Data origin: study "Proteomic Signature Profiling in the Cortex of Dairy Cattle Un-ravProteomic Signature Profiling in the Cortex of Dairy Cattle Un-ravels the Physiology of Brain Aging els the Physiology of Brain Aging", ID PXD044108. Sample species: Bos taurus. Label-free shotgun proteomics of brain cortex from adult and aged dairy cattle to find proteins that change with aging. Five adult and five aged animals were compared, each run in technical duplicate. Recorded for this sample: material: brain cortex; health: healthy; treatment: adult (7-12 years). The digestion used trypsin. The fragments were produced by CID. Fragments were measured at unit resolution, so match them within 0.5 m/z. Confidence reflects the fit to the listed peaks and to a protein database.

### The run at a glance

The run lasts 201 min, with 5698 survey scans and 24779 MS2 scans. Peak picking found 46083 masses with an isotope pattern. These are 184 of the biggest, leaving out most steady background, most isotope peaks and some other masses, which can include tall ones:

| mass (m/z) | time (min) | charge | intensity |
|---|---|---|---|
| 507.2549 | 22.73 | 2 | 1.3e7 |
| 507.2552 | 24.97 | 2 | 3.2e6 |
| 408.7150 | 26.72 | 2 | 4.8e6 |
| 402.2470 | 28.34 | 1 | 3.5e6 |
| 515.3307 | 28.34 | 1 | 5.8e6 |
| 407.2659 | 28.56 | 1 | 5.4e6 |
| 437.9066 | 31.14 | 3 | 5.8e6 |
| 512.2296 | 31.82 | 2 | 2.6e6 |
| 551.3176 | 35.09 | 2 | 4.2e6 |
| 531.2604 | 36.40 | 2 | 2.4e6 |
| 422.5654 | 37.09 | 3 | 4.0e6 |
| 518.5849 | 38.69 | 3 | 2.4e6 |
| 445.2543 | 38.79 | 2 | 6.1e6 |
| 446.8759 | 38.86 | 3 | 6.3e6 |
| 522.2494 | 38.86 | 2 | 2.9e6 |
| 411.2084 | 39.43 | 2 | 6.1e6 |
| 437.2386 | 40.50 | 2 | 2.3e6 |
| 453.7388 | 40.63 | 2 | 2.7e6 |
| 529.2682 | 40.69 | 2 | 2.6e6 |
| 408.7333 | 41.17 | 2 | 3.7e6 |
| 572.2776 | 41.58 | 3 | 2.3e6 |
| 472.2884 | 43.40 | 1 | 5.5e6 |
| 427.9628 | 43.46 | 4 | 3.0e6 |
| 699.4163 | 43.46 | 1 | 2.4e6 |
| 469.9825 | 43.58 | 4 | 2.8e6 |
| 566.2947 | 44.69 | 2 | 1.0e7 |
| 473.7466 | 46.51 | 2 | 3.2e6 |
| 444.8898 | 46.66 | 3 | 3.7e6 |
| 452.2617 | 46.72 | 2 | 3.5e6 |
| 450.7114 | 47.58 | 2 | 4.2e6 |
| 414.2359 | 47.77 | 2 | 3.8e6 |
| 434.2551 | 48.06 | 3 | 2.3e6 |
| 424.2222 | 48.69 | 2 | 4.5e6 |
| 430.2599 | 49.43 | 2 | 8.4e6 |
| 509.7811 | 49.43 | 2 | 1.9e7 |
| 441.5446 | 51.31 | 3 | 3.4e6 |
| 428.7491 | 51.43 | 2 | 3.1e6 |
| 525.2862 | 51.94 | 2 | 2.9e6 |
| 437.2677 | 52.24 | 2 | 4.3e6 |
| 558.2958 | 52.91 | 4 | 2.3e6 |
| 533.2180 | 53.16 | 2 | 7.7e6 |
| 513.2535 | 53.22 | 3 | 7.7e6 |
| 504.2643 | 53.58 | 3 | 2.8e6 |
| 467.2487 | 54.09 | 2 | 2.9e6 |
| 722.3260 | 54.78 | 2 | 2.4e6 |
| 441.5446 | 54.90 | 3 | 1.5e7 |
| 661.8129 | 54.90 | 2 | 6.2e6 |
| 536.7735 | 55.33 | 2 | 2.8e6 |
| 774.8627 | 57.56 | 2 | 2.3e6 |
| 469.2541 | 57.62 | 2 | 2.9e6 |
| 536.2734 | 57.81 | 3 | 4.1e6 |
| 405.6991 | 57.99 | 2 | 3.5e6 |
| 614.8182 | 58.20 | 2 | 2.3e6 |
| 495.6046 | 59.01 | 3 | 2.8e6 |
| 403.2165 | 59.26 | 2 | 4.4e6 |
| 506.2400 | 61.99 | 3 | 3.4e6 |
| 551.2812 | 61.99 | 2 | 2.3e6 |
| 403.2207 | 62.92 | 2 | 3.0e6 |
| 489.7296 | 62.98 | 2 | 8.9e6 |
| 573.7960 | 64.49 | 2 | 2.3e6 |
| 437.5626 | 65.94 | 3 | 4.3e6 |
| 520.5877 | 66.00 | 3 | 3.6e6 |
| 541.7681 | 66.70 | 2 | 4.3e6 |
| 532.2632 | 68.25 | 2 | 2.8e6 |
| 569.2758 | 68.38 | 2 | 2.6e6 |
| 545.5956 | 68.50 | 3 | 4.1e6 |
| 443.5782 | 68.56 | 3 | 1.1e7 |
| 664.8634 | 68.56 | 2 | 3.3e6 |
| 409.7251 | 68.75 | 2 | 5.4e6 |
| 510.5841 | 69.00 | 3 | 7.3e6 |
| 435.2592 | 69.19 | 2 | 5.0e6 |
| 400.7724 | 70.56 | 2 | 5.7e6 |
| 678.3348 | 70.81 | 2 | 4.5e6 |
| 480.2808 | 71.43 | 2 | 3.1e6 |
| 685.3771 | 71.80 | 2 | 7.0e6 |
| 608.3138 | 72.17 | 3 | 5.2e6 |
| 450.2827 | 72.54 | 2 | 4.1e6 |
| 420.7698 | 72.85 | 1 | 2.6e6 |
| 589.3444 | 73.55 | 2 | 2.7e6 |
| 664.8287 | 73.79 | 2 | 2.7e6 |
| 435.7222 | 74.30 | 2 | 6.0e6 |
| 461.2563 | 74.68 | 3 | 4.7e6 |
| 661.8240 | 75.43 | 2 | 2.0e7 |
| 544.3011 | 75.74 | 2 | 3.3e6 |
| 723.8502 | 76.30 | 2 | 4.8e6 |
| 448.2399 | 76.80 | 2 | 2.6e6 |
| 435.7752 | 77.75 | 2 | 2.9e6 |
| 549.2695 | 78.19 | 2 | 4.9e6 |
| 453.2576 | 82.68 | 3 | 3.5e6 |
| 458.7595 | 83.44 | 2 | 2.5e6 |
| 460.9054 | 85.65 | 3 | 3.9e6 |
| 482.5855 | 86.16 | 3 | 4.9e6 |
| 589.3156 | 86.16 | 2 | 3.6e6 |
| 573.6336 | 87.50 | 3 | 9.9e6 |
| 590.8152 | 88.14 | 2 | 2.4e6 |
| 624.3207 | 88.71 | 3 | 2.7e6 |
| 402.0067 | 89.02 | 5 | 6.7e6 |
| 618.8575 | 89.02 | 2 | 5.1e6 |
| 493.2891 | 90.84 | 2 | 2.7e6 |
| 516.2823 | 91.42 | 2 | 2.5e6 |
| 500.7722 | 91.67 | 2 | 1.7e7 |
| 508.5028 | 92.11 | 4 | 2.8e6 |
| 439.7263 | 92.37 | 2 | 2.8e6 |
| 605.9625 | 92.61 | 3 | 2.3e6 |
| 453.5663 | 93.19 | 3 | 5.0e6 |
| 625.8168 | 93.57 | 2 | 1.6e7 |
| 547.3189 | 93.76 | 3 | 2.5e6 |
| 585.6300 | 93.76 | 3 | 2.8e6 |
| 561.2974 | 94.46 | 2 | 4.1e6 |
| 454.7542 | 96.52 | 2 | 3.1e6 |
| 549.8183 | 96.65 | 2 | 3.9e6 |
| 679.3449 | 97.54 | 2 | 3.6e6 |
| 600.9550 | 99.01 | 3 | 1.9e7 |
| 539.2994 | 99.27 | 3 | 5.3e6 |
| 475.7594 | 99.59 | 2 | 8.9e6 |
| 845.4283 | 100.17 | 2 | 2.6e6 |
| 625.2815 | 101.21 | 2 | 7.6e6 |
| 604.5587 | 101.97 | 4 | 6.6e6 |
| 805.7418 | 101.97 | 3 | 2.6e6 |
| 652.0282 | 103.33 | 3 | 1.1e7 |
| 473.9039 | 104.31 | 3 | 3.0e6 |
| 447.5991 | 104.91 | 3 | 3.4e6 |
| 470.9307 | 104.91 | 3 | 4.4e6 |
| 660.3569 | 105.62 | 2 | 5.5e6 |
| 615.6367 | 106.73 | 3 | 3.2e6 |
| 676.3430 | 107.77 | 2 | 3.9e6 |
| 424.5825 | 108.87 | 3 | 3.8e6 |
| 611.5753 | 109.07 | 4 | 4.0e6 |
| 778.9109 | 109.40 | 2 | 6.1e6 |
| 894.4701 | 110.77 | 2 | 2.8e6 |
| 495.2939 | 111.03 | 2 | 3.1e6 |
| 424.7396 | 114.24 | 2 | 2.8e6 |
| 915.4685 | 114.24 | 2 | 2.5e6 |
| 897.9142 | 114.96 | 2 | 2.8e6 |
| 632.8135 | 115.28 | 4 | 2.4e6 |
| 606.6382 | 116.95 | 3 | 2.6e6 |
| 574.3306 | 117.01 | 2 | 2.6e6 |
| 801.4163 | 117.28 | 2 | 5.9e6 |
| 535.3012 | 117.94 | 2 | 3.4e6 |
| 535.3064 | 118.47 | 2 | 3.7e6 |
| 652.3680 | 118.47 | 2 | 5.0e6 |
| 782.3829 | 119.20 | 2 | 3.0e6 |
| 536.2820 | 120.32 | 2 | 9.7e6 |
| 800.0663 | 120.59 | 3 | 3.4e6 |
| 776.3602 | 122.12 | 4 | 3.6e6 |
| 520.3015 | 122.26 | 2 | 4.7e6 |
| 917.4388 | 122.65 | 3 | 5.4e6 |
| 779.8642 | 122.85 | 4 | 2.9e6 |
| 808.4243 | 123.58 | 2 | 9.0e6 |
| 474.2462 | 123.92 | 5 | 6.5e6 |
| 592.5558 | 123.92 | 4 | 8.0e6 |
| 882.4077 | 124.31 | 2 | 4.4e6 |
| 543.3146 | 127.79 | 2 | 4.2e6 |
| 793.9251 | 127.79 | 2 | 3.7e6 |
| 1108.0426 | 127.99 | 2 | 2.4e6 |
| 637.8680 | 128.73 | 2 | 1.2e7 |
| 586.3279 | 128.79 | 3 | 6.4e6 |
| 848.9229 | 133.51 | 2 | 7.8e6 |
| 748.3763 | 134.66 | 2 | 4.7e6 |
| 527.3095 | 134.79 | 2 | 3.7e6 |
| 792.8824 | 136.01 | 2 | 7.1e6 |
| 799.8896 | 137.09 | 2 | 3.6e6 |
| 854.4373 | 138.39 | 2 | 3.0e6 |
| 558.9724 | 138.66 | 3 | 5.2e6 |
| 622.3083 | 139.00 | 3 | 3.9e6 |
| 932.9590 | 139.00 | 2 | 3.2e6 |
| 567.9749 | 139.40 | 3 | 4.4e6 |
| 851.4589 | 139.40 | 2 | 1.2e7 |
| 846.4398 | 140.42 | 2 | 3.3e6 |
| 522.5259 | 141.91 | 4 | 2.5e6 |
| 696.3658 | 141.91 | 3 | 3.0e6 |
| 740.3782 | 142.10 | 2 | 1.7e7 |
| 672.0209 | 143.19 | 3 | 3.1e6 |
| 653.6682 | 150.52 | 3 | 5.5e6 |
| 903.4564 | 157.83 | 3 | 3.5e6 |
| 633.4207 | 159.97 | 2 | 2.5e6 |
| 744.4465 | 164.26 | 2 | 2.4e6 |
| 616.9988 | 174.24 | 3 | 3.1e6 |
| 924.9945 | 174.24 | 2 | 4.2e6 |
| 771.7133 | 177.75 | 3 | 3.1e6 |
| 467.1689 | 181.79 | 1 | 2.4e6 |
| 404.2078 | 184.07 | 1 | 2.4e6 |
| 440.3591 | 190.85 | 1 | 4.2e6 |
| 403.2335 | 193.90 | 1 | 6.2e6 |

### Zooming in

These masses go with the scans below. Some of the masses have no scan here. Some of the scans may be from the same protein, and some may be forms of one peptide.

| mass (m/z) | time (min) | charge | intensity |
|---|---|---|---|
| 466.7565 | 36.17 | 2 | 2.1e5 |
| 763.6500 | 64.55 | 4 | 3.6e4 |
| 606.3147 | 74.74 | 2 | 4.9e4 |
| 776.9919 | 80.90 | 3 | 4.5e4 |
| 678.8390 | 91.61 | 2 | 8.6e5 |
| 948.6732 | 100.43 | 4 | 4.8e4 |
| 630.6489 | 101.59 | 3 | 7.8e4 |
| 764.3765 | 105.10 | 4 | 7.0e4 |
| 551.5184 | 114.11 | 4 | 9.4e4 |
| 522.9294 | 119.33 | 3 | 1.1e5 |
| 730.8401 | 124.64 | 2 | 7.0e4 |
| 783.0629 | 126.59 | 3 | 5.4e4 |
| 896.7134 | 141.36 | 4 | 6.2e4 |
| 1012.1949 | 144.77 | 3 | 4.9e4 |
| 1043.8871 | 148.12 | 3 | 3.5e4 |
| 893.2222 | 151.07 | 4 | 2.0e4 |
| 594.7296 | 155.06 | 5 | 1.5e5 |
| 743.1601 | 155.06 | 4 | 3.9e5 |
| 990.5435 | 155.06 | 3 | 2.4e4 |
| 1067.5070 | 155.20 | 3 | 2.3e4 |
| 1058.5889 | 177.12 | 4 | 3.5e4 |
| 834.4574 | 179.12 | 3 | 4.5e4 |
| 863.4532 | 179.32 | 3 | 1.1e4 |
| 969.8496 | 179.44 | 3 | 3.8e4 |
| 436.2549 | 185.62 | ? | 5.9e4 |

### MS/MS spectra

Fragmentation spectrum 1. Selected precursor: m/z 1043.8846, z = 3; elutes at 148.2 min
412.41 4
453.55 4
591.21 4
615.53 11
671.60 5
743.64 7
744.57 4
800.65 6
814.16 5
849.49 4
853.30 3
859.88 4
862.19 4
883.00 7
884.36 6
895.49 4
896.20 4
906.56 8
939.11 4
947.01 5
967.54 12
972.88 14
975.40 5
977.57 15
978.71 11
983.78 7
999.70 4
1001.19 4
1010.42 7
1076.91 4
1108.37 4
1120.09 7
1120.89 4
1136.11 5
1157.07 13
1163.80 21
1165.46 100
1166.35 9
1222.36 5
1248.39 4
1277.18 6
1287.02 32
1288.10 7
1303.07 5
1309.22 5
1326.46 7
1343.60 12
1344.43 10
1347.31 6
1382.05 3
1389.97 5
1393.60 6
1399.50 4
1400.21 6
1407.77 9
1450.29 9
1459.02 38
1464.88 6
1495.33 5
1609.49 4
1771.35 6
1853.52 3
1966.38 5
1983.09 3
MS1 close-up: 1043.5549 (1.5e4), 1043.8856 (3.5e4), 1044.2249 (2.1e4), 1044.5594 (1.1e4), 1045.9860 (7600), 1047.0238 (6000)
Peptide: NVTELNEPLSNEERN[Deamidated]LLSVAYKNVVGAR, 75%; alternatively NVTELNEPLSN[Deamidated]EERNLLSVAYKNVVGAR, 10%; alternatively NVTELNEPLSNEER[Deamidated]NLLSVAYKNVVGAR, 5%
Assignments (best match): 615.53 [y6+] | 743.64 [y7+ +K] | 906.56 [y8+ +Y] | 977.57 [y9+ +A] | 1163.80 [y11+ +SV] | 1389.97 [y13+ +LL] | 895.49 [y16++ +ERN[Deamidated]] | 1165.46 [y21++] | 1287.02 [y23++ +NE] | 1343.60 [y24++ +L] | 1459.02 [y26++ +TE] | 972.88 [y26+++] | 671.60 [b6+] | 800.65 [b7+ +E] | 1010.42 [b9+ +PL] | 1108.37 [y20-H2O++] | 1399.50 [y25-H2O++] | 1157.07 [y21-H2O++ or y21-NH3++] | 744.57 [y7+ isotope] | 978.71 [y9+ isotope]

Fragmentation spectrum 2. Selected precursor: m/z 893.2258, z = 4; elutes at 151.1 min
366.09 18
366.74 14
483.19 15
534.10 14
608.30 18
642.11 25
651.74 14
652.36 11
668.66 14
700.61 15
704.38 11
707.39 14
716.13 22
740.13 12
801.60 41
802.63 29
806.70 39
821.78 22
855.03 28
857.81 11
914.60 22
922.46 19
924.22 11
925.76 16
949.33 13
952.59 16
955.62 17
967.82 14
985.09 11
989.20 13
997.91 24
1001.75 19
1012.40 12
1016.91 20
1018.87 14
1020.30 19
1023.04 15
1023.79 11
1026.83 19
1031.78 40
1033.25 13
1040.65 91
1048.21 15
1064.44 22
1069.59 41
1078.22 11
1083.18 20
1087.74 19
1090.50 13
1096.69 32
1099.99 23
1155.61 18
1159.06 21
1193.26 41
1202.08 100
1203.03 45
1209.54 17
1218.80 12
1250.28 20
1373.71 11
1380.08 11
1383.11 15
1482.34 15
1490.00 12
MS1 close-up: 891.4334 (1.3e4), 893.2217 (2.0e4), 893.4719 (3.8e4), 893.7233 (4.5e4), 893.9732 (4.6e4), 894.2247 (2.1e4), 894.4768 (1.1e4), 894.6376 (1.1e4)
Peptide: DHIIQVVGSSMPLIGDHQDEDKQLIVELVVN[Deamidated]K, 70%; alternatively DHIIEVVGSSMPLIGDHQDEDKQLIVELVVNK, 10%; alternatively none of these, 20%
Assignments (best match): 801.60 [y7+] | 914.60 [y8+ +I] | 1155.61 [y10+ +QL] | 1012.40 [y17++] | 1040.65 [y18++ +G] | 1096.69 [y19++ +I] | 1202.08 [y21++ +PL] | 1383.11 [y25++] | 1482.34 [y27++ +VV] | 366.09 [b3+ +DHI] | 949.33 [b9+] | 1193.26 [y21-H2O++] | 955.62 [b18-H2O++ or y26+++]

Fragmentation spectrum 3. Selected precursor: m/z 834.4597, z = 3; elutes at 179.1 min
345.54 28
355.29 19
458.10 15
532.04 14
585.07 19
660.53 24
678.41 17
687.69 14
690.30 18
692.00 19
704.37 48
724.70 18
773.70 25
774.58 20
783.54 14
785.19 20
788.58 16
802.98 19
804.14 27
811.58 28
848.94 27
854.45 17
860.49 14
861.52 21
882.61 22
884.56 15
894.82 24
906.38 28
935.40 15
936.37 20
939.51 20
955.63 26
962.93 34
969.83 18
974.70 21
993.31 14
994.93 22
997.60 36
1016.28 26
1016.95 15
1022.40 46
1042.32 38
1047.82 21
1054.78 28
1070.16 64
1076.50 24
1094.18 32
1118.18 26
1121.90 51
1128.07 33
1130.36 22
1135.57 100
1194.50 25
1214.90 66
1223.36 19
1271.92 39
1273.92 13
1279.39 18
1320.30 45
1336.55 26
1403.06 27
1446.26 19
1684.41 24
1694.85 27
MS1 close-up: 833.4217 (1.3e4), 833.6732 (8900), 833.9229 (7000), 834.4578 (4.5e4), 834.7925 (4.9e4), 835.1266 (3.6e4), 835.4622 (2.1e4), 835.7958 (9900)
Peptide: N[Deamidated]GVAIVDIVDPLISLSGEYSIIGR, 35%; alternatively none of these, 65%
Assignments: 458.10 [y4+] | 1320.30 [b13+] | 660.53 [b13++] | 804.14 [b16++ +SLS] | 1022.40 [b20++] | 1135.57 [b22++ +II] | 969.83 [b19-H2O++] | 704.37 [y13++ or b14++] | 1094.18 [y10+ or b11+]

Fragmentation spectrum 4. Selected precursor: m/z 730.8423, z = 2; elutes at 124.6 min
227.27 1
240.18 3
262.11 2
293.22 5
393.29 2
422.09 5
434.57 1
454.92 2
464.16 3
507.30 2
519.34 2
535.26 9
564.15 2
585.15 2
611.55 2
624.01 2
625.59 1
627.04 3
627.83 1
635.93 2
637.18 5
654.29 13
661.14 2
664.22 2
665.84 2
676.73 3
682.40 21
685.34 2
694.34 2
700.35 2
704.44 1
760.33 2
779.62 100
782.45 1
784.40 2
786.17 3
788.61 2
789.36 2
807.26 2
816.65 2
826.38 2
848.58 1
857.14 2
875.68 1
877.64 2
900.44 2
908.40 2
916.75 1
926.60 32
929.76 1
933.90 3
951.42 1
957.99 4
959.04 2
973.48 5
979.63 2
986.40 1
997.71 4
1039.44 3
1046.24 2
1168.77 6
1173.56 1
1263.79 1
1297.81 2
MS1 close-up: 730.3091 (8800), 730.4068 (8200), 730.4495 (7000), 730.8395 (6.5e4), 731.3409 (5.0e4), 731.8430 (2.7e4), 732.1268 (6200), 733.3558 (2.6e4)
Peptide: YEELFPAFSDSR, 99%
Assignments: 779.62 [y7+] | 926.60 [y8+ +F] | 1039.44 [y9+ +L] | 1168.77 [y10+ +E] | 1297.81 [y11+ +E] | 293.22 [b2+ +YE] | 422.09 [b3+ +E] | 535.26 [b4+ +L] | 997.71 [b8+] | 654.29 [a5+] | 682.40 [b5+ or y6+]

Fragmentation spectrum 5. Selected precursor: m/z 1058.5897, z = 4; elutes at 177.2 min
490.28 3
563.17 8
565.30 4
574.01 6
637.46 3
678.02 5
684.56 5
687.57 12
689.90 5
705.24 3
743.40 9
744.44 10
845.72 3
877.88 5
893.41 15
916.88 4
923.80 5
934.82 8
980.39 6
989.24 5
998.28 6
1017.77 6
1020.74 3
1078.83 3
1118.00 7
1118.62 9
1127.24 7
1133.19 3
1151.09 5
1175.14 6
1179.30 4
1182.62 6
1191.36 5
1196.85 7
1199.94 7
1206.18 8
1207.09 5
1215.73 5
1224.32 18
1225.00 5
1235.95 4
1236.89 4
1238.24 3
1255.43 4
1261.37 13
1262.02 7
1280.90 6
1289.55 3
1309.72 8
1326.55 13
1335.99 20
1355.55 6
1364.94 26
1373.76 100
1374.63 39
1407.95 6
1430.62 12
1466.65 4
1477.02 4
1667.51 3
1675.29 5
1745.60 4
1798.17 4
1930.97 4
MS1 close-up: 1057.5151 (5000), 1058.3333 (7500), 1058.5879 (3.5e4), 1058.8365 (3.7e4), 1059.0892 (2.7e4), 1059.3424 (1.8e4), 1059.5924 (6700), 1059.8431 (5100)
Peptide: LLSHSLLVTLASHLPSDFTPAVHASLDKFLAN[Deamidated]VSTVLTSK, 55%; alternatively none of these, 45%
Assignments: 1020.74 [y10+] | 1280.90 [y12+ +FL] | 1224.32 [y23++] | 1373.76 [y26++ +PSD] | 1430.62 [y27++ +L] | 1261.37 [y36+++] | 1335.99 [y38+++ +SH] | 743.40 [b14++] | 893.41 [b17++ +PSD] | 1364.94 [y26-H2O++]

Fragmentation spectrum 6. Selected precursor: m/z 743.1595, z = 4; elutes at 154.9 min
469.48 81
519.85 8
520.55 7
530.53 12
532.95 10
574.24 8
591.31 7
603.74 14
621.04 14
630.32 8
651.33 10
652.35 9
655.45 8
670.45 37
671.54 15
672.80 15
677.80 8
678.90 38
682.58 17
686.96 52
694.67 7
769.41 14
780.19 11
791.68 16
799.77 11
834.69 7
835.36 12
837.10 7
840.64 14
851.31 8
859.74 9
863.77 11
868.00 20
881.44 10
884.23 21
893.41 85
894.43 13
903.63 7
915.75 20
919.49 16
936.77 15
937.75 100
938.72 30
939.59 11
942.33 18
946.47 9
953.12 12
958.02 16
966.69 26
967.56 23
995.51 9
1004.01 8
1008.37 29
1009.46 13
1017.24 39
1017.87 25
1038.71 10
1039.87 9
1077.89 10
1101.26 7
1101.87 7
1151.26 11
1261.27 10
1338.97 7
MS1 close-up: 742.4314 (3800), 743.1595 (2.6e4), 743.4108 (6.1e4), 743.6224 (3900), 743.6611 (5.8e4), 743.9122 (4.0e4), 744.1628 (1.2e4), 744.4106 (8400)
Peptide: LLSHSLLVTLASHLPSDFTPAVHASLDK, 99%
Assignments: 670.45 [y6+] | 769.41 [y7+ +V] | 937.75 [y9+ +PA] | 469.48 [y9++] | 1038.71 [y10+ +T] | 519.85 [y10++] | 694.67 [y13++ +SDF] | 799.77 [y15++ +LP] | 868.00 [y16++ +H] | 1004.01 [y19++ +LAS] | 953.12 [y27+++] | 651.33 [b6+] | 863.77 [b8+ +LV] | 1077.89 [b10+ +TL] | 686.96 [b13++ +ASH] | 893.41 [b17++] | 966.69 [b18++ +F] | 1017.24 [b19++ +T] | 1101.26 [b21++ +PA] | 837.10 [b24+++ +VHA] | 919.49 [y9-H2O+] | 884.23 [b17-H2O++] | 1008.37 [b19-H2O++] | 840.64 [y8+ or y24+++] | 671.54 [y6+ isotope] | 938.72 [y9+ isotope]

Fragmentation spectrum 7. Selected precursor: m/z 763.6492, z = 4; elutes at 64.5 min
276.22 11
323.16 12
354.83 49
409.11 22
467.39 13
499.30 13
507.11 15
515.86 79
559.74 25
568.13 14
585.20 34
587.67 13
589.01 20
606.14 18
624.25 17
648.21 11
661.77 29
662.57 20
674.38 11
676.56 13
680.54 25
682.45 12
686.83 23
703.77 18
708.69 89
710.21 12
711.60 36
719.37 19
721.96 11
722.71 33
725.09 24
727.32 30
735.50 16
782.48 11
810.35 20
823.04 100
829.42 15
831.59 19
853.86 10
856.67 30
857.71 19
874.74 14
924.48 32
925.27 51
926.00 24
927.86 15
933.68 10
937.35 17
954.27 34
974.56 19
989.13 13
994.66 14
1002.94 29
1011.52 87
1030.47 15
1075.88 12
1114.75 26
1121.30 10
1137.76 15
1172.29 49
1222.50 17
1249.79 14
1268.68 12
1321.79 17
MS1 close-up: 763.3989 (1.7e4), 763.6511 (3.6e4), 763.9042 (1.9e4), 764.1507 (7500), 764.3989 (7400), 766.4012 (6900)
Peptide: QISQQPAGPPAQQRPPPQGGPPQPGPGPQR at M+1, 35%; alternatively QISQQPAGPPAQ[Deamidated]QRPPPQGGPPQPGPGPQR, 30%; alternatively QISQQPAGPPAQQ[Deamidated]RPPPQGGPPQPGPGPQR, 15%; alternatively QISQQPAGPPAQQRPPPQ[Deamidated]GGPPQPGPGPQR, 5%; alternatively none of these, 15%
Assignments (best match): 354.83 [y7++] | 933.68 [y9+ +PQ] | 467.39 [y9++] | 1030.47 [y10+ +P] | 515.86 [y10++] | 782.48 [y16++] | 924.48 [y18++ +QR] | 1121.30 [y22++] | 823.04 [y25+++ +PAG] | 937.35 [y28+++ +SQQ] | 585.20 [b5+] | 682.45 [b6+ +P] | 810.35 [b8+ +AG] | 954.27 [b18++] | 1172.29 [b23++] | 568.13 [b5-NH3+]

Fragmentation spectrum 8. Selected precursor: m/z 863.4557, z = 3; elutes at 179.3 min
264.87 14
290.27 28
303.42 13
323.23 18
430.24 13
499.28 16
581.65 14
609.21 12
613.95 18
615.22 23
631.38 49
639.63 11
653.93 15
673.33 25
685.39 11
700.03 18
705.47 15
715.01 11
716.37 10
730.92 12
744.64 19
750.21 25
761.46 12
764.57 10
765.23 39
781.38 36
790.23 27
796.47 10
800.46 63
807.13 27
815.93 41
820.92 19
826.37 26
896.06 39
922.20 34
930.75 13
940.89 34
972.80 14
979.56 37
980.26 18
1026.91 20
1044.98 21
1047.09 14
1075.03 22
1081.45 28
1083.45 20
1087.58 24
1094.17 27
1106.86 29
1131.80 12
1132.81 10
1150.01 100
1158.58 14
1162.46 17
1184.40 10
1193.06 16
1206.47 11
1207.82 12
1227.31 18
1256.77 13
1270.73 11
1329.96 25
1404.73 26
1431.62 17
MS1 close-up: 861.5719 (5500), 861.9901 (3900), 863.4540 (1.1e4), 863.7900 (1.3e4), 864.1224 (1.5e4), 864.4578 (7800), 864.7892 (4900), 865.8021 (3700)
Peptide: SVLLC[Carbamidomethyl]GVETQAC[Carbamidomethyl]ILQTALDLLDR, 99%
Assignments: 290.27 [y2+ +DR] | 631.38 [y5+ +DLL] | 744.64 [y6+ +L] | 1270.73 [y11+] | 815.93 [y14++ +QAC[Carbamidomethyl]] | 930.75 [y16++ +ET] | 980.26 [y17++ +V] | 1087.58 [b10+] | 1158.58 [b11+ +A] | 1431.62 [b13+ +C[Carbamidomethyl]I] | 979.56 [b18++] | 1150.01 [b21++ +DLL] | 1207.82 [b22++ +D] | 716.37 [b13++ or y12++]

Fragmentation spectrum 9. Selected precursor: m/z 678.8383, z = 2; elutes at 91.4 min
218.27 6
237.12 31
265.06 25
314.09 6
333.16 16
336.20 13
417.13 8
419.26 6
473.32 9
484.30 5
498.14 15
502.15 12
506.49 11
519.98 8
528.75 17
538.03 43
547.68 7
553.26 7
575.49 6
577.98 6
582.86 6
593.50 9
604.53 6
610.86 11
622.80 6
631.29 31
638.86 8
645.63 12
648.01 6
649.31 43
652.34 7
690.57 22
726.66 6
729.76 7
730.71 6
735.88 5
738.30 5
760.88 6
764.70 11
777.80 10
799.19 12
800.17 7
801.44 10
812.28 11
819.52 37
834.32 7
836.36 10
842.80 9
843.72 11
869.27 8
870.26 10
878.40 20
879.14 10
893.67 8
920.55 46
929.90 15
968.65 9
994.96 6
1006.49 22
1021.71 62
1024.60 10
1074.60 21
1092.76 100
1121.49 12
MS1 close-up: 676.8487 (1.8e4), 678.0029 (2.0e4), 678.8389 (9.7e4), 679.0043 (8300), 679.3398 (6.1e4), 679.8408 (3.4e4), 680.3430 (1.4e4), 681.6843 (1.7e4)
Peptide: TYATTEPFIDAK, 99%
Assignments: 218.27 [y2+ +AK] | 333.16 [y3+ +D] | 593.50 [y5+ +FI] | 690.57 [y6+ +P] | 819.52 [y7+ +E] | 920.55 [y8+ +T] | 1021.71 [y9+ +T] | 1092.76 [y10+ +A] | 265.06 [b2+ +TY] | 336.20 [b3+ +A] | 1024.60 [b9+] | 575.49 [y5-H2O+] | 801.44 [y7-H2O+] | 1074.60 [y10-H2O+] | 419.26 [b4-H2O+] | 649.31 [b6-H2O+] | 1006.49 [b9-H2O+] | 1121.49 [b10-H2O+] | 237.12 [a2+] | 538.03 [b5+ or y10-H2O++]

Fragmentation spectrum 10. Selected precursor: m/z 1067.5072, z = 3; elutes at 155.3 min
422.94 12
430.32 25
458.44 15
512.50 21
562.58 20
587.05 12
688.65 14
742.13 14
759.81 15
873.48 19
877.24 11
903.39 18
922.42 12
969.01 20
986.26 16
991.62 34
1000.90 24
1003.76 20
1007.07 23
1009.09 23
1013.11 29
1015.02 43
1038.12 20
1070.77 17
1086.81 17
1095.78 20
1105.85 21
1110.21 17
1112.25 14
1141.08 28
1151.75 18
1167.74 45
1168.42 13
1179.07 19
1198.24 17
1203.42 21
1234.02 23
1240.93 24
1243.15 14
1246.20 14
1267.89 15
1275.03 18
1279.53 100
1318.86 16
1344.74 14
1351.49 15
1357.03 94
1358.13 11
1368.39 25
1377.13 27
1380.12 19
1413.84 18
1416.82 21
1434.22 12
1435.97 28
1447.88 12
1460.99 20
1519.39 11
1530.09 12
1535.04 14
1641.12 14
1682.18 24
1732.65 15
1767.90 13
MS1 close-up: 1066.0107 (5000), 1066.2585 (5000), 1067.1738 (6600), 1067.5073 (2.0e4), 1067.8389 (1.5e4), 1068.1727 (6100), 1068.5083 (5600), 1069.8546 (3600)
Peptide: FMNC[Carbamidomethyl]GQTC[Carbamidomethyl]IAPDYVLC[Carbamidomethyl]EPSLQDLIVQK at M+1, 45%; alternatively none of these, 55%
Assignments: 903.39 [y15++] | 1009.09 [y17++ +PD] | 1112.25 [b9+] | 1179.07 [b20++] | 1243.15 [b21++ +Q] | 1357.03 [b23++ +DL] | 1413.84 [b24++ +I] | 1234.02 [b21-H2O++]

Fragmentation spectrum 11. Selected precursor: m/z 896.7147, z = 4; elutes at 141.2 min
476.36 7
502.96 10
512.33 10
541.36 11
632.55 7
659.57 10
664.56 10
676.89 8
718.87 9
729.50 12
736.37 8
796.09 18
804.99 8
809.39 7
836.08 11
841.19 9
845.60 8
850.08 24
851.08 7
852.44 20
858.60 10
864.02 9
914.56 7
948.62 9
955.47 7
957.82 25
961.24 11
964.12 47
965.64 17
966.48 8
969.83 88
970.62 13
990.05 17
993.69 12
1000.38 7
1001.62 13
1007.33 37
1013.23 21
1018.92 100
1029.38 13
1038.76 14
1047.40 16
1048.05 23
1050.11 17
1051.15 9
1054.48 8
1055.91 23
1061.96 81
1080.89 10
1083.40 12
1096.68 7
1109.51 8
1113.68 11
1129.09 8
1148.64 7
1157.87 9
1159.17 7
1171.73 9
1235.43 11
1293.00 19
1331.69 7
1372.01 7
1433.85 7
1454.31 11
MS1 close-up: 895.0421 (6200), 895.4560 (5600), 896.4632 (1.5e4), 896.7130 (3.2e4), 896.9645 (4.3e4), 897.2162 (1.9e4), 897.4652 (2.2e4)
Peptide: LGTEEFPLINQTFYPNHKEMLSSTTYPVVVK at M+1, 50%; alternatively LGTEEFPLINQTFYPN[Deamidated]HKEMLSSTTYPVVVK, 25%; alternatively LGTEEFPLINQ[Deamidated]TFYPNHKEMLSSTTYPVVVK, 5%; alternatively LGTEEFPLIN[Deamidated]QTFYPNHKEMLSSTTYPVVVK, 5%; alternatively none of these, 15%
Assignments (best match): 541.36 [y5+] | 993.69 [y9+] | 965.64 [y17++] | 1235.43 [y21++] | 969.83 [y25+++] | 1018.92 [y26+++ +F] | 1061.96 [y27+++ +E] | 1000.38 [b9+] | 1001.62 [b17++] | 512.33 [b5-H2O+] | 1096.68 [b10-H2O+] | 1047.40 [y18++ or b27+++]

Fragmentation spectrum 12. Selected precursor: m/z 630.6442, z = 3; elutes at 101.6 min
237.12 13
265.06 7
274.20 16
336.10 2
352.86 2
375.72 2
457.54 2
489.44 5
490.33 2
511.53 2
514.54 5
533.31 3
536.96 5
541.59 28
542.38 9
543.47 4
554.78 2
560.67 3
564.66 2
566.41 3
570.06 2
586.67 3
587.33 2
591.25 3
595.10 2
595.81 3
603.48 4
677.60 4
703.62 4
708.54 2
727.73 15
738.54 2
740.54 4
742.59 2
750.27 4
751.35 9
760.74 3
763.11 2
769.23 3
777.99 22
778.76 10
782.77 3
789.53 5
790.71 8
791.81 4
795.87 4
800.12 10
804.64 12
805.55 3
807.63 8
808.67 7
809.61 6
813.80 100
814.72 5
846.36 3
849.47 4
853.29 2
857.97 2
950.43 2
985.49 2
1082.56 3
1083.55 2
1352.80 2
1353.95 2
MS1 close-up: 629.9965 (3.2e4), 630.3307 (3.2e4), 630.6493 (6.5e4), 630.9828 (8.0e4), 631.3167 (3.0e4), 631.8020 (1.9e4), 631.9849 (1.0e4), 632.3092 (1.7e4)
Against scan 9, this peptide measures about 533.25 Da heavier. The peaks in common include that scan's b2+ and b3+. Shifted by that mass: scan 9's y2+ to 751.35 (y6+ here), y7+ to 1352.80 (y11+ here).
Peptide: TYATTEPFIDAKYDVR, 90%
Assignments: 274.20 [y2+ +VR] | 751.35 [y6+] | 1352.80 [y11+] | 727.73 [y12++ +T] | 777.99 [y13++ +T] | 813.80 [y14++ +A] | 265.06 [b2+ +TY] | 336.10 [b3+ +A] | 804.64 [y14-H2O++] | 800.12 [b14-H2O++] | 237.12 [a2+] | 1353.95 [y11+ isotope]

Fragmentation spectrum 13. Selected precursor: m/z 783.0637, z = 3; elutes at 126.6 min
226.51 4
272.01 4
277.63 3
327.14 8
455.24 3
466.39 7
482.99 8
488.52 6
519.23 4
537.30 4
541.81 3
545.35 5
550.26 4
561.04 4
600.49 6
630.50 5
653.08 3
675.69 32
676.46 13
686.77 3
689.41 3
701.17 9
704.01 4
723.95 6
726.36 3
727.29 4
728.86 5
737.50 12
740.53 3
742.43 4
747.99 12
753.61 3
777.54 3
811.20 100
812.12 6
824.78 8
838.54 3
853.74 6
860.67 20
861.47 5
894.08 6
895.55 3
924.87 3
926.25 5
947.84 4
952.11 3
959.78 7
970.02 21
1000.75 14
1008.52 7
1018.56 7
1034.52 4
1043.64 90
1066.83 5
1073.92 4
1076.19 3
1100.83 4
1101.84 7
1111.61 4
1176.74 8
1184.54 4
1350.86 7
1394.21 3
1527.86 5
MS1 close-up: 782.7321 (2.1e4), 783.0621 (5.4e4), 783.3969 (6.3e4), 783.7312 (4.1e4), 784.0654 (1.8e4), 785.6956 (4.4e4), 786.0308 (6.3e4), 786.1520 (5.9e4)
Peptide: TC[Carbamidomethyl]FSMVPAVQQ[Deamidated]ELDARPQLR, 40%; alternatively TC[Carbamidomethyl]FSMVPAVQ[Deamidated]QELDARPQLR, 30%; alternatively none of these, 30%
Assignments (best match): 740.53 [y6+] | 727.29 [y12++] | 811.20 [y14++ +PA] | 860.67 [y15++ +V] | 970.02 [y17++ +SM] | 1043.64 [y18++ +F] | 726.36 [b6+] | 838.54 [y7-NH3+]

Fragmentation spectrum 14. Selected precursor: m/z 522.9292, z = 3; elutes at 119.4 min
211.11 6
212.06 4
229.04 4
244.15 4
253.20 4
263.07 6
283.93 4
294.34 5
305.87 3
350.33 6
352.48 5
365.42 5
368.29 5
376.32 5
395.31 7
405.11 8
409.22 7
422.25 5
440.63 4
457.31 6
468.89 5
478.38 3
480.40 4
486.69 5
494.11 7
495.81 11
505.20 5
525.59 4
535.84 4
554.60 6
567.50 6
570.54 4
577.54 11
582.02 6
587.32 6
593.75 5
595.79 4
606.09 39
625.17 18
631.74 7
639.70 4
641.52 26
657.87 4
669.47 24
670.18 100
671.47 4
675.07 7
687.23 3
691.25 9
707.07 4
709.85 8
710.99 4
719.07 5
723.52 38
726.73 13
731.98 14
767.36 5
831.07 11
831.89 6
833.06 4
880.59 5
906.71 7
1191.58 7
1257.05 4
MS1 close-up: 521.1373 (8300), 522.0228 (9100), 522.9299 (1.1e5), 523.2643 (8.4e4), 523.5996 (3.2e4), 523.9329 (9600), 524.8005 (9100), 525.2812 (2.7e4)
Peptide: NNGAGYFVEHLAFK, 99%
Assignments: 294.34 [y2+ +FK] | 365.42 [y3+ +A] | 478.38 [y4+ +L] | 495.81 [y8++] | 577.54 [y9++ +Y] | 606.09 [y10++ +G] | 641.52 [y11++ +A] | 670.18 [y12++ +G] | 726.73 [y13++ +N] | 229.04 [b2+ +NN] | 211.11 [b2-H2O+]

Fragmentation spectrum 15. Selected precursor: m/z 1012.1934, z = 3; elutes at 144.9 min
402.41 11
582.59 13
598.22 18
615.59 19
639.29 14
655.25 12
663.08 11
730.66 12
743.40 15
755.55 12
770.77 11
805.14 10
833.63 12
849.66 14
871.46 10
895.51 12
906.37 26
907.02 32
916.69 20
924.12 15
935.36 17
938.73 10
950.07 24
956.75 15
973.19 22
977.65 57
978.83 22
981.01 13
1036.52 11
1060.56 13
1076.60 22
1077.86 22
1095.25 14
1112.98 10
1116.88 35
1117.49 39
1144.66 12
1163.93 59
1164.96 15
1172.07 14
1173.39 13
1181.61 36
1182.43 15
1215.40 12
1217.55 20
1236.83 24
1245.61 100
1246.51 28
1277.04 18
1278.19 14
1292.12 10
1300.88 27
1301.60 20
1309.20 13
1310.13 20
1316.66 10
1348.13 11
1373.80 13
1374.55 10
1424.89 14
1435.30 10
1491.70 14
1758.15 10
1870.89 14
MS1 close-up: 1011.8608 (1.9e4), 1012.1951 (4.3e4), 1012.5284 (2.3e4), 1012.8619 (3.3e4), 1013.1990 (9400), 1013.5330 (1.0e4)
Peptide: SVTEQGAELSN[Deamidated]EERNLLSVAYKNVVGAR, 85%; alternatively none of these, 15%
Assignments: 402.41 [y4+] | 615.59 [y6+ +NV] | 743.40 [y7+ +K] | 906.37 [y8+ +Y] | 977.65 [y9+ +A] | 1076.60 [y10+ +V] | 1163.93 [y11+ +S] | 582.59 [y11++] | 1060.56 [y19++] | 1116.88 [y20++ +L] | 1181.61 [y21++ +E] | 1217.55 [y22++ +A] | 1245.61 [y23++ +G] | 1310.13 [y24++ +Q] | 916.69 [y25+++ +E] | 1424.89 [y26++ +T] | 598.22 [y6-NH3+] | 1236.83 [y23-H2O++] | 1300.88 [y24-H2O++] | 655.25 [b7-H2O+] | 978.83 [y9+ isotope] | 1164.96 [y11+ isotope]

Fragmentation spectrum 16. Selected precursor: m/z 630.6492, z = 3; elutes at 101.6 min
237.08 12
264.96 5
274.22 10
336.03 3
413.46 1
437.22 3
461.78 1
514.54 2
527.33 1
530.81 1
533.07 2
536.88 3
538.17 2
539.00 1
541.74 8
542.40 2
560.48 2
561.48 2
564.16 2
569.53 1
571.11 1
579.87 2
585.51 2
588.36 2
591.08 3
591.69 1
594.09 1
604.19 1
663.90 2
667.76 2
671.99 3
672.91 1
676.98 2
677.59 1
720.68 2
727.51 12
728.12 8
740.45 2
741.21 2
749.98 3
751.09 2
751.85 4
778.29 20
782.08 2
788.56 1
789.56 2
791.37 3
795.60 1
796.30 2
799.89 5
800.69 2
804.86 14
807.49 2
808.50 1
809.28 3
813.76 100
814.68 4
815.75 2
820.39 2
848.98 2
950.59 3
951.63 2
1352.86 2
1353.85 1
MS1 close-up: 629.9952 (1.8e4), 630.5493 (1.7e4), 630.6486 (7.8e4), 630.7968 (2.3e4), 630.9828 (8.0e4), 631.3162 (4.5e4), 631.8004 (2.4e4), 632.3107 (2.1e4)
Same precursor as scan 12 and at about the same time. The peaks in common include that scan's b2+, b3+, y2+, y11+, y12++, y13++ and y14++.
Peptide: TYATTEPFIDAKYDVR, 98%
Assignments: 274.22 [y2+ +VR] | 1352.86 [y11+] | 727.51 [y12++ +T] | 778.29 [y13++ +T] | 813.76 [y14++ +A] | 264.96 [b2+ +TY] | 336.03 [b3+ +A] | 437.22 [b4+ +T] | 751.85 [b13++] | 809.28 [b14++ +D] | 799.89 [b14-H2O++] | 237.08 [a2+] | 804.86 [y14-H2O++ or y14-NH3++] | 1353.85 [y11+ isotope]

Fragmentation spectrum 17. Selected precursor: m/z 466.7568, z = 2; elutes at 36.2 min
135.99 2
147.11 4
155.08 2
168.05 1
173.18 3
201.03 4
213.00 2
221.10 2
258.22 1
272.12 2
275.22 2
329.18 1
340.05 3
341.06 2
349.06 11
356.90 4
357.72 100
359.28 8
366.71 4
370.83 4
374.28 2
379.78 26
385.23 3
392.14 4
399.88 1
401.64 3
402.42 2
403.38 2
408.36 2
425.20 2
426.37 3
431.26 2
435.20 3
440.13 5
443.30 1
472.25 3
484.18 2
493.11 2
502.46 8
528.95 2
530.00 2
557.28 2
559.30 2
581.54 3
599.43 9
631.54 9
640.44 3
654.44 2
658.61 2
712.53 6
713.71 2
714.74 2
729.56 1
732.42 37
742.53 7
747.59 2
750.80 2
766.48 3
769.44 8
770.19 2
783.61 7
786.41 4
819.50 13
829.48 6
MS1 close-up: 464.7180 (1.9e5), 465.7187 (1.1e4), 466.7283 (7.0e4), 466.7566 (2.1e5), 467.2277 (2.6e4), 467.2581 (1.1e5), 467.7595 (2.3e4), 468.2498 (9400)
Peptide: ISTEQVQK, 99%
Assignments: 147.11 [y1+ +K] | 275.22 [y2+ +Q] | 502.46 [y4+ +QV] | 631.54 [y5+ +E] | 732.42 [y6+ +T] | 366.71 [y6++] | 819.50 [y7+ +S] | 201.03 [b2+ +IS] | 431.26 [b4+ +TE] | 559.30 [b5+ +Q] | 786.41 [b7+ +VQ] | 357.72 [y6-H2O++] | 640.44 [b6-H2O+] | 769.44 [b7-NH3+] | 173.18 [a2+]

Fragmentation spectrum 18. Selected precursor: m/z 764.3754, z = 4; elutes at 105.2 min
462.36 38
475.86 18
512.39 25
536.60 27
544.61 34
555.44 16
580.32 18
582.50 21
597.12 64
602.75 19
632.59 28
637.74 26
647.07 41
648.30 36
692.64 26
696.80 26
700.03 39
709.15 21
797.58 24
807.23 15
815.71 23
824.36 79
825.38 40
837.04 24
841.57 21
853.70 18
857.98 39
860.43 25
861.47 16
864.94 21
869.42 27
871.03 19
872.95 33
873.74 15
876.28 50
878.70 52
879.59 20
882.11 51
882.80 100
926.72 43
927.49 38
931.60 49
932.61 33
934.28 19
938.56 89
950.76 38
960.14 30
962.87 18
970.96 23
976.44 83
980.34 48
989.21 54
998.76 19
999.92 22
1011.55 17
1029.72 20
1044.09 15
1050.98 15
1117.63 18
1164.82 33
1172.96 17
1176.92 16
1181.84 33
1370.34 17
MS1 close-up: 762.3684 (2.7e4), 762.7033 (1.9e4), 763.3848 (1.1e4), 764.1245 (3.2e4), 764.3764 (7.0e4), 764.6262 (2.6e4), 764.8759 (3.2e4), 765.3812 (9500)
Peptide: KLLEAHEEQN[Deamidated]VDSYTEAVKEYDSISR, 65%; alternatively KLLEAHEEQNVDSYTEAVKEYDSISR at M+1, 20%; alternatively KLLEAHEEQ[Deamidated]NVDSYTEAVKEYDSISR, 10%
Assignments (best match): 462.36 [y4+] | 869.42 [y7+ +EYD] | 824.36 [y14++] | 882.11 [y15++ +D] | 931.60 [y16++ +V] | 989.21 [y17++ +N[Deamidated]] | 1117.63 [y19++ +EQ] | 1181.84 [y20++ +E] | 857.98 [y22+++ +AH] | 938.56 [y24+++ +LE] | 976.44 [y25+++ +L] | 555.44 [b5+] | 475.86 [b8++ +HEE] | 647.07 [b11++ +QN[Deamidated]V] | 980.34 [b17++] | 1029.72 [b18++ +V] | 1044.09 [y18-H2O++] | 871.03 [b15-H2O++] | 970.96 [b17-H2O++]

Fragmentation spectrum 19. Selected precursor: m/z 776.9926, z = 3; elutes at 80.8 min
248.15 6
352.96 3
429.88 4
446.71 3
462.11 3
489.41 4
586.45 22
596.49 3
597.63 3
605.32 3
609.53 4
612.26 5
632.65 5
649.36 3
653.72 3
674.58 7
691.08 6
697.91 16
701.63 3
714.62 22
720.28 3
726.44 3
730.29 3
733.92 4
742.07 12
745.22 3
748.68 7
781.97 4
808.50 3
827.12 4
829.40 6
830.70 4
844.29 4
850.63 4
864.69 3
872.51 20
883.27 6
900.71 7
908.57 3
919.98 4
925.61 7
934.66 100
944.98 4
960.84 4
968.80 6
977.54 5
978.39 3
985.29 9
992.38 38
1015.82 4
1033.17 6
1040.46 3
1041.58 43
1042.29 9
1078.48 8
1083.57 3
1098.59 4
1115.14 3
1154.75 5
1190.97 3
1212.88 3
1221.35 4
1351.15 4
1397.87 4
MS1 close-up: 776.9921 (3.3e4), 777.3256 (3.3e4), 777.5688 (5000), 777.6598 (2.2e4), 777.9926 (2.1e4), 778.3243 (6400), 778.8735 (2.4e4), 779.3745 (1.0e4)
Peptide: SC[Carbamidomethyl]VDPALHC[Carbamidomethyl]NC[Carbamidomethyl]DADQPQWR, 99%
Assignments: 489.41 [y3+ +QWR] | 586.45 [y4+ +P] | 714.62 [y5+ +Q] | 900.71 [y7+ +AD] | 1015.82 [y8+ +D] | 850.63 [y13++] | 934.66 [y15++ +PA] | 992.38 [y16++ +D] | 1041.58 [y17++ +V] | 248.15 [b2+ +SC[Carbamidomethyl]] | 1040.46 [b9+] | 1154.75 [b10+ +N] | 808.50 [b14++] | 872.51 [b15++ +Q] | 985.29 [b17++ +PQ] | 742.07 [b13-H2O++]

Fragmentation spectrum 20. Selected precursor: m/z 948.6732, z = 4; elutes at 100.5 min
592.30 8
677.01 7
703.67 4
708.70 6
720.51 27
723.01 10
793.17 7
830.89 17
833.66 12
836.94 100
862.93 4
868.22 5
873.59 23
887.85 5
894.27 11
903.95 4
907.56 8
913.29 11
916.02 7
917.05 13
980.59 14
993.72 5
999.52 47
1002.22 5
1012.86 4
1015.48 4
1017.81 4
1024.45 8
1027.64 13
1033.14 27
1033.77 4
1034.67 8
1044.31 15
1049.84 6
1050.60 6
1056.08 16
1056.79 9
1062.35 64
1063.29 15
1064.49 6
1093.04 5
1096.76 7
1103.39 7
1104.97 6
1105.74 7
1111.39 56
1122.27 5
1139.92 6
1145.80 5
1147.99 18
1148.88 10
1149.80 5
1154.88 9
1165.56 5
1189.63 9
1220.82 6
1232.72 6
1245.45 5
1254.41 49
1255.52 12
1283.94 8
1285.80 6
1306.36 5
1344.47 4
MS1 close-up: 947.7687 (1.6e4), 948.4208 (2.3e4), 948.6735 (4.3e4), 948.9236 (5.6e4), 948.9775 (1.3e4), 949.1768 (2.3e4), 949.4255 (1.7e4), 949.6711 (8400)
Peptide: MSLEFSTGDSTQPN[Deamidated]GGLSHTGTPKPAGAPMDQPC[Carbamidomethyl]C[Carbamidomethyl]R at M+1, 55%; alternatively none of these, 45%
Assignments: 592.30 [y4+] | 720.51 [y5+ +Q] | 1034.67 [y19++] | 1147.99 [y22++ +GGL] | 1254.41 [y24++ +PN[Deamidated]] | 999.52 [y29+++] | 1033.14 [y30+++ +T]

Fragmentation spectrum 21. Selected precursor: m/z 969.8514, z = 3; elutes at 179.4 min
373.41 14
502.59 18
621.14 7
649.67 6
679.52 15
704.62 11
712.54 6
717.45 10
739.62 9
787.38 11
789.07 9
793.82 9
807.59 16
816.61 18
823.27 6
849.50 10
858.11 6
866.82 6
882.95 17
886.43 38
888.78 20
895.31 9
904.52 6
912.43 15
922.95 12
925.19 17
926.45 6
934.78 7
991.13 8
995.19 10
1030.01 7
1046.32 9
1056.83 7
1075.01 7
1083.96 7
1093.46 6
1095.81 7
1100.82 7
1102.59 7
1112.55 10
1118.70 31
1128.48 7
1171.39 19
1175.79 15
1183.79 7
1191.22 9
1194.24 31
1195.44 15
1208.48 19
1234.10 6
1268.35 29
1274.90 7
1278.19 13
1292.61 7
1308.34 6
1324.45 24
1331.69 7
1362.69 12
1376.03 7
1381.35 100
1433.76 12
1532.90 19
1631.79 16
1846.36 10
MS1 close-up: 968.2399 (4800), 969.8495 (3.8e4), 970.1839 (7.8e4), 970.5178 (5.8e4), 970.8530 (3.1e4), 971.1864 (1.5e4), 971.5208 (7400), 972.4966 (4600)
Peptide: LLPQYLDQDLYAVVTGGVEETTELLK, 90%
Assignments: 373.41 [y3+ +LLK] | 502.59 [y4+ +E] | 704.62 [y6+ +TT] | 1118.70 [y10+] | 1175.79 [y11+ +G] | 1376.03 [y13+ +VT] | 1292.61 [y23++] | 1362.69 [b11+] | 1433.76 [b12+ +A] | 717.45 [b12++] | 1532.90 [b13+ +V] | 1631.79 [b14+ +V] | 1102.59 [b20++] | 1268.35 [b23++ +TTE] | 1381.35 [b25++ +LL] | 1100.82 [y10-H2O+] | 679.52 [y13-H2O++] | 807.59 [b14-H2O++] | 858.11 [b15-H2O++] | 886.43 [b16-H2O++] | 816.61 [b14++ or y7-NH3+]

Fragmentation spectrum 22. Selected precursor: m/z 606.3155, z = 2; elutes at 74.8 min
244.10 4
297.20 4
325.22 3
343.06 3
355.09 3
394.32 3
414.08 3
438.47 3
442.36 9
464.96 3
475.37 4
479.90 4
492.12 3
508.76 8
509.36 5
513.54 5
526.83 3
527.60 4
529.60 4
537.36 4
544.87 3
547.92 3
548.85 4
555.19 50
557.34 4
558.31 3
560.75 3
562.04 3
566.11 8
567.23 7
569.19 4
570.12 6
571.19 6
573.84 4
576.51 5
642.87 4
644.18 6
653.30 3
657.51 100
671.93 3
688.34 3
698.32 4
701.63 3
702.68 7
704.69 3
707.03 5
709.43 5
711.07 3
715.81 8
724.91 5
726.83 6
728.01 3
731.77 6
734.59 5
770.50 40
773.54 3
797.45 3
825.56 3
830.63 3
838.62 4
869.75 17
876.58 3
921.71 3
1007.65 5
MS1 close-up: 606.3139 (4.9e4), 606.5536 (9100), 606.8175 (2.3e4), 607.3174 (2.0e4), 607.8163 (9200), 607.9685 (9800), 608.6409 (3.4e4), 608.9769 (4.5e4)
Peptide: GGEVVIPC[Carbamidomethyl]QPR, 99%
Assignments: 657.51 [y5+] | 770.50 [y6+ +I] | 869.75 [y7+ +V] | 244.10 [b3+ +GGE] | 442.36 [b5+ +VV] | 555.19 [b6+ +I] | 325.22 [b4-H2O+] | 537.36 [b6-H2O+]

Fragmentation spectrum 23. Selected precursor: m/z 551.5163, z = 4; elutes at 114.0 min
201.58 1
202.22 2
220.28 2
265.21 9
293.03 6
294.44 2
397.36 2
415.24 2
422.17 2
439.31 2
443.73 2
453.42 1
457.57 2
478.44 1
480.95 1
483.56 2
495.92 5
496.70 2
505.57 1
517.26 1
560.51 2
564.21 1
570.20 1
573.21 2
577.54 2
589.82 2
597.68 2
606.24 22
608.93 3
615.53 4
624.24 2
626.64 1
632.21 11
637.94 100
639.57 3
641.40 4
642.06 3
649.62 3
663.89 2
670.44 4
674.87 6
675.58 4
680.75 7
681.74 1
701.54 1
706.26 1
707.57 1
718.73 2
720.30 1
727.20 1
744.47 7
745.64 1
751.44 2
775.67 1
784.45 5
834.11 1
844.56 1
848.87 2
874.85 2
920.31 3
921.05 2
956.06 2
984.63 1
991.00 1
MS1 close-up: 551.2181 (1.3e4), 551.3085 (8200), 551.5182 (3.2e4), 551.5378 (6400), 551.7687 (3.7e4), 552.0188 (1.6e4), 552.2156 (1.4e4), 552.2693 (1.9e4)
Relative to scan 14, this peptide measures about 636.27 Da heavier. The peaks in common include scan 14's y2+, y8++, y10++ and y11++.
Peptide: YESEKNNGAGYFVEHLAFK, 99%
Assignments: 294.44 [y2+ +FK] | 615.53 [y5+ +HLA] | 744.47 [y6+ +E] | 495.92 [y8++ +FV] | 606.24 [y10++ +GY] | 641.40 [y11++ +A] | 608.93 [y16+++] | 637.94 [y17+++ +S] | 293.03 [b2+ +YE] | 920.31 [b16++] | 265.21 [a2+] | 745.64 [y6+ isotope]

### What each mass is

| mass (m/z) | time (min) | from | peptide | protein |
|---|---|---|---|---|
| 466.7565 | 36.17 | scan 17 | ISTEQVQK | PFKP |
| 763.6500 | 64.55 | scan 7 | QISQQPAGPPAQQRPPPQGGPPQPGPGPQR at M+1 (modification uncertain) | SYN1 |
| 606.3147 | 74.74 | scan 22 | GGEVVIPC[Carbamidomethyl]QPR | CNTN2 |
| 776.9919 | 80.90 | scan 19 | SC[Carbamidomethyl]VDPALHC[Carbamidomethyl]NC[Carbamidomethyl]DADQPQWR | CNTNAP1 |
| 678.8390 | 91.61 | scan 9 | TYATTEPFIDAK | SYN1 |
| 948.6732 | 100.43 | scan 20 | MSLEFSTGDSTQPN[Deamidated]GGLSHTGTPKPAGAPMDQPC[Carbamidomethyl]C[Carbamidomethyl]R at M+1 (uncertain) | SH3GL2, if the peptide is right |
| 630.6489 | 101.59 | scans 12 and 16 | TYATTEPFIDAKYDVR | SYN1 |
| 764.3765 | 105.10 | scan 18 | KLLEAHEEQN[Deamidated]VDSYTEAVKEYDSISR (modification uncertain) | NAPA |
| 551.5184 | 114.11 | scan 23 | YESEKNNGAGYFVEHLAFK | UQCRC1 |
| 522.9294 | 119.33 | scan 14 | NNGAGYFVEHLAFK | UQCRC1 |
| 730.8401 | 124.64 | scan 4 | YEELFPAFSDSR | NAPA |
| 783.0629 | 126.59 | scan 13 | TC[Carbamidomethyl]FSMVPAVQQ[Deamidated]ELDARPQLR (only a guess) | ISOC2, if the peptide is right |
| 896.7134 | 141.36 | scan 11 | LGTEEFPLINQTFYPNHKEMLSSTTYPVVVK at M+1 (modification uncertain) | SYN1 |
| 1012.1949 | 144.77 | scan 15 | SVTEQGAELSN[Deamidated]EERNLLSVAYKNVVGAR | YWHAZ |
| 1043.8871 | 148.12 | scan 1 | NVTELNEPLSNEERN[Deamidated]LLSVAYKNVVGAR (site uncertain) | YWHAG |
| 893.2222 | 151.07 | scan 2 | DHIIQVVGSSMPLIGDHQDEDKQLIVELVVN[Deamidated]K (uncertain) | SYN1, if the peptide is right |
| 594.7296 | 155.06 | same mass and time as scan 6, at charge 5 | LLSHSLLVTLASHLPSDFTPAVHASLDK | HBA (or a close relative) |
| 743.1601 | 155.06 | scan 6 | LLSHSLLVTLASHLPSDFTPAVHASLDK | HBA (or a close relative) |
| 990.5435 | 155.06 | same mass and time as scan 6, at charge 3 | LLSHSLLVTLASHLPSDFTPAVHASLDK | HBA (or a close relative) |
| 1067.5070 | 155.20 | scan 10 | FMNC[Carbamidomethyl]GQTC[Carbamidomethyl]IAPDYVLC[Carbamidomethyl]EPSLQDLIVQK at M+1 (only a guess) | ALDH3A2, if the peptide is right |
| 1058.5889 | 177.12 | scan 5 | LLSHSLLVTLASHLPSDFTPAVHASLDKFLAN[Deamidated]VSTVLTSK (uncertain) | HBA (or a close relative), if the peptide is right |
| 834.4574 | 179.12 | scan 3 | N[Deamidated]GVAIVDIVDPLISLSGEYSIIGR (only a guess) | SOD1, if the peptide is right |
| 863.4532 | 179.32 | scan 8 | SVLLC[Carbamidomethyl]GVETQAC[Carbamidomethyl]ILQTALDLLDR | ISOC2 |
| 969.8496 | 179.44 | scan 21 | LLPQYLDQDLYAVVTGGVEETTELLK | ALDH3A2 |
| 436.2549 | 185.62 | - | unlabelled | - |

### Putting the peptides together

- Scans 4 and 18: 2 peptides of Alpha-soluble NSF attachment protein (NAPA, P81125). These scans cover residues 228-239 and 246-271 of its 295 residues.
- Scans 7, 9, 11, 12 and 16: 4 peptides of Synapsin-1 (SYN1, P17599). These scans cover residues 239-269, 300-315 and 447-476 of its 706 residues. Scan 2 may belong here too.
- Scans 14 and 23: 2 peptides of Cytochrome b-c1 complex subunit 1, mitochondrial (UQCRC1, P31800). These scans cover residues 81-99 of its 480 residues.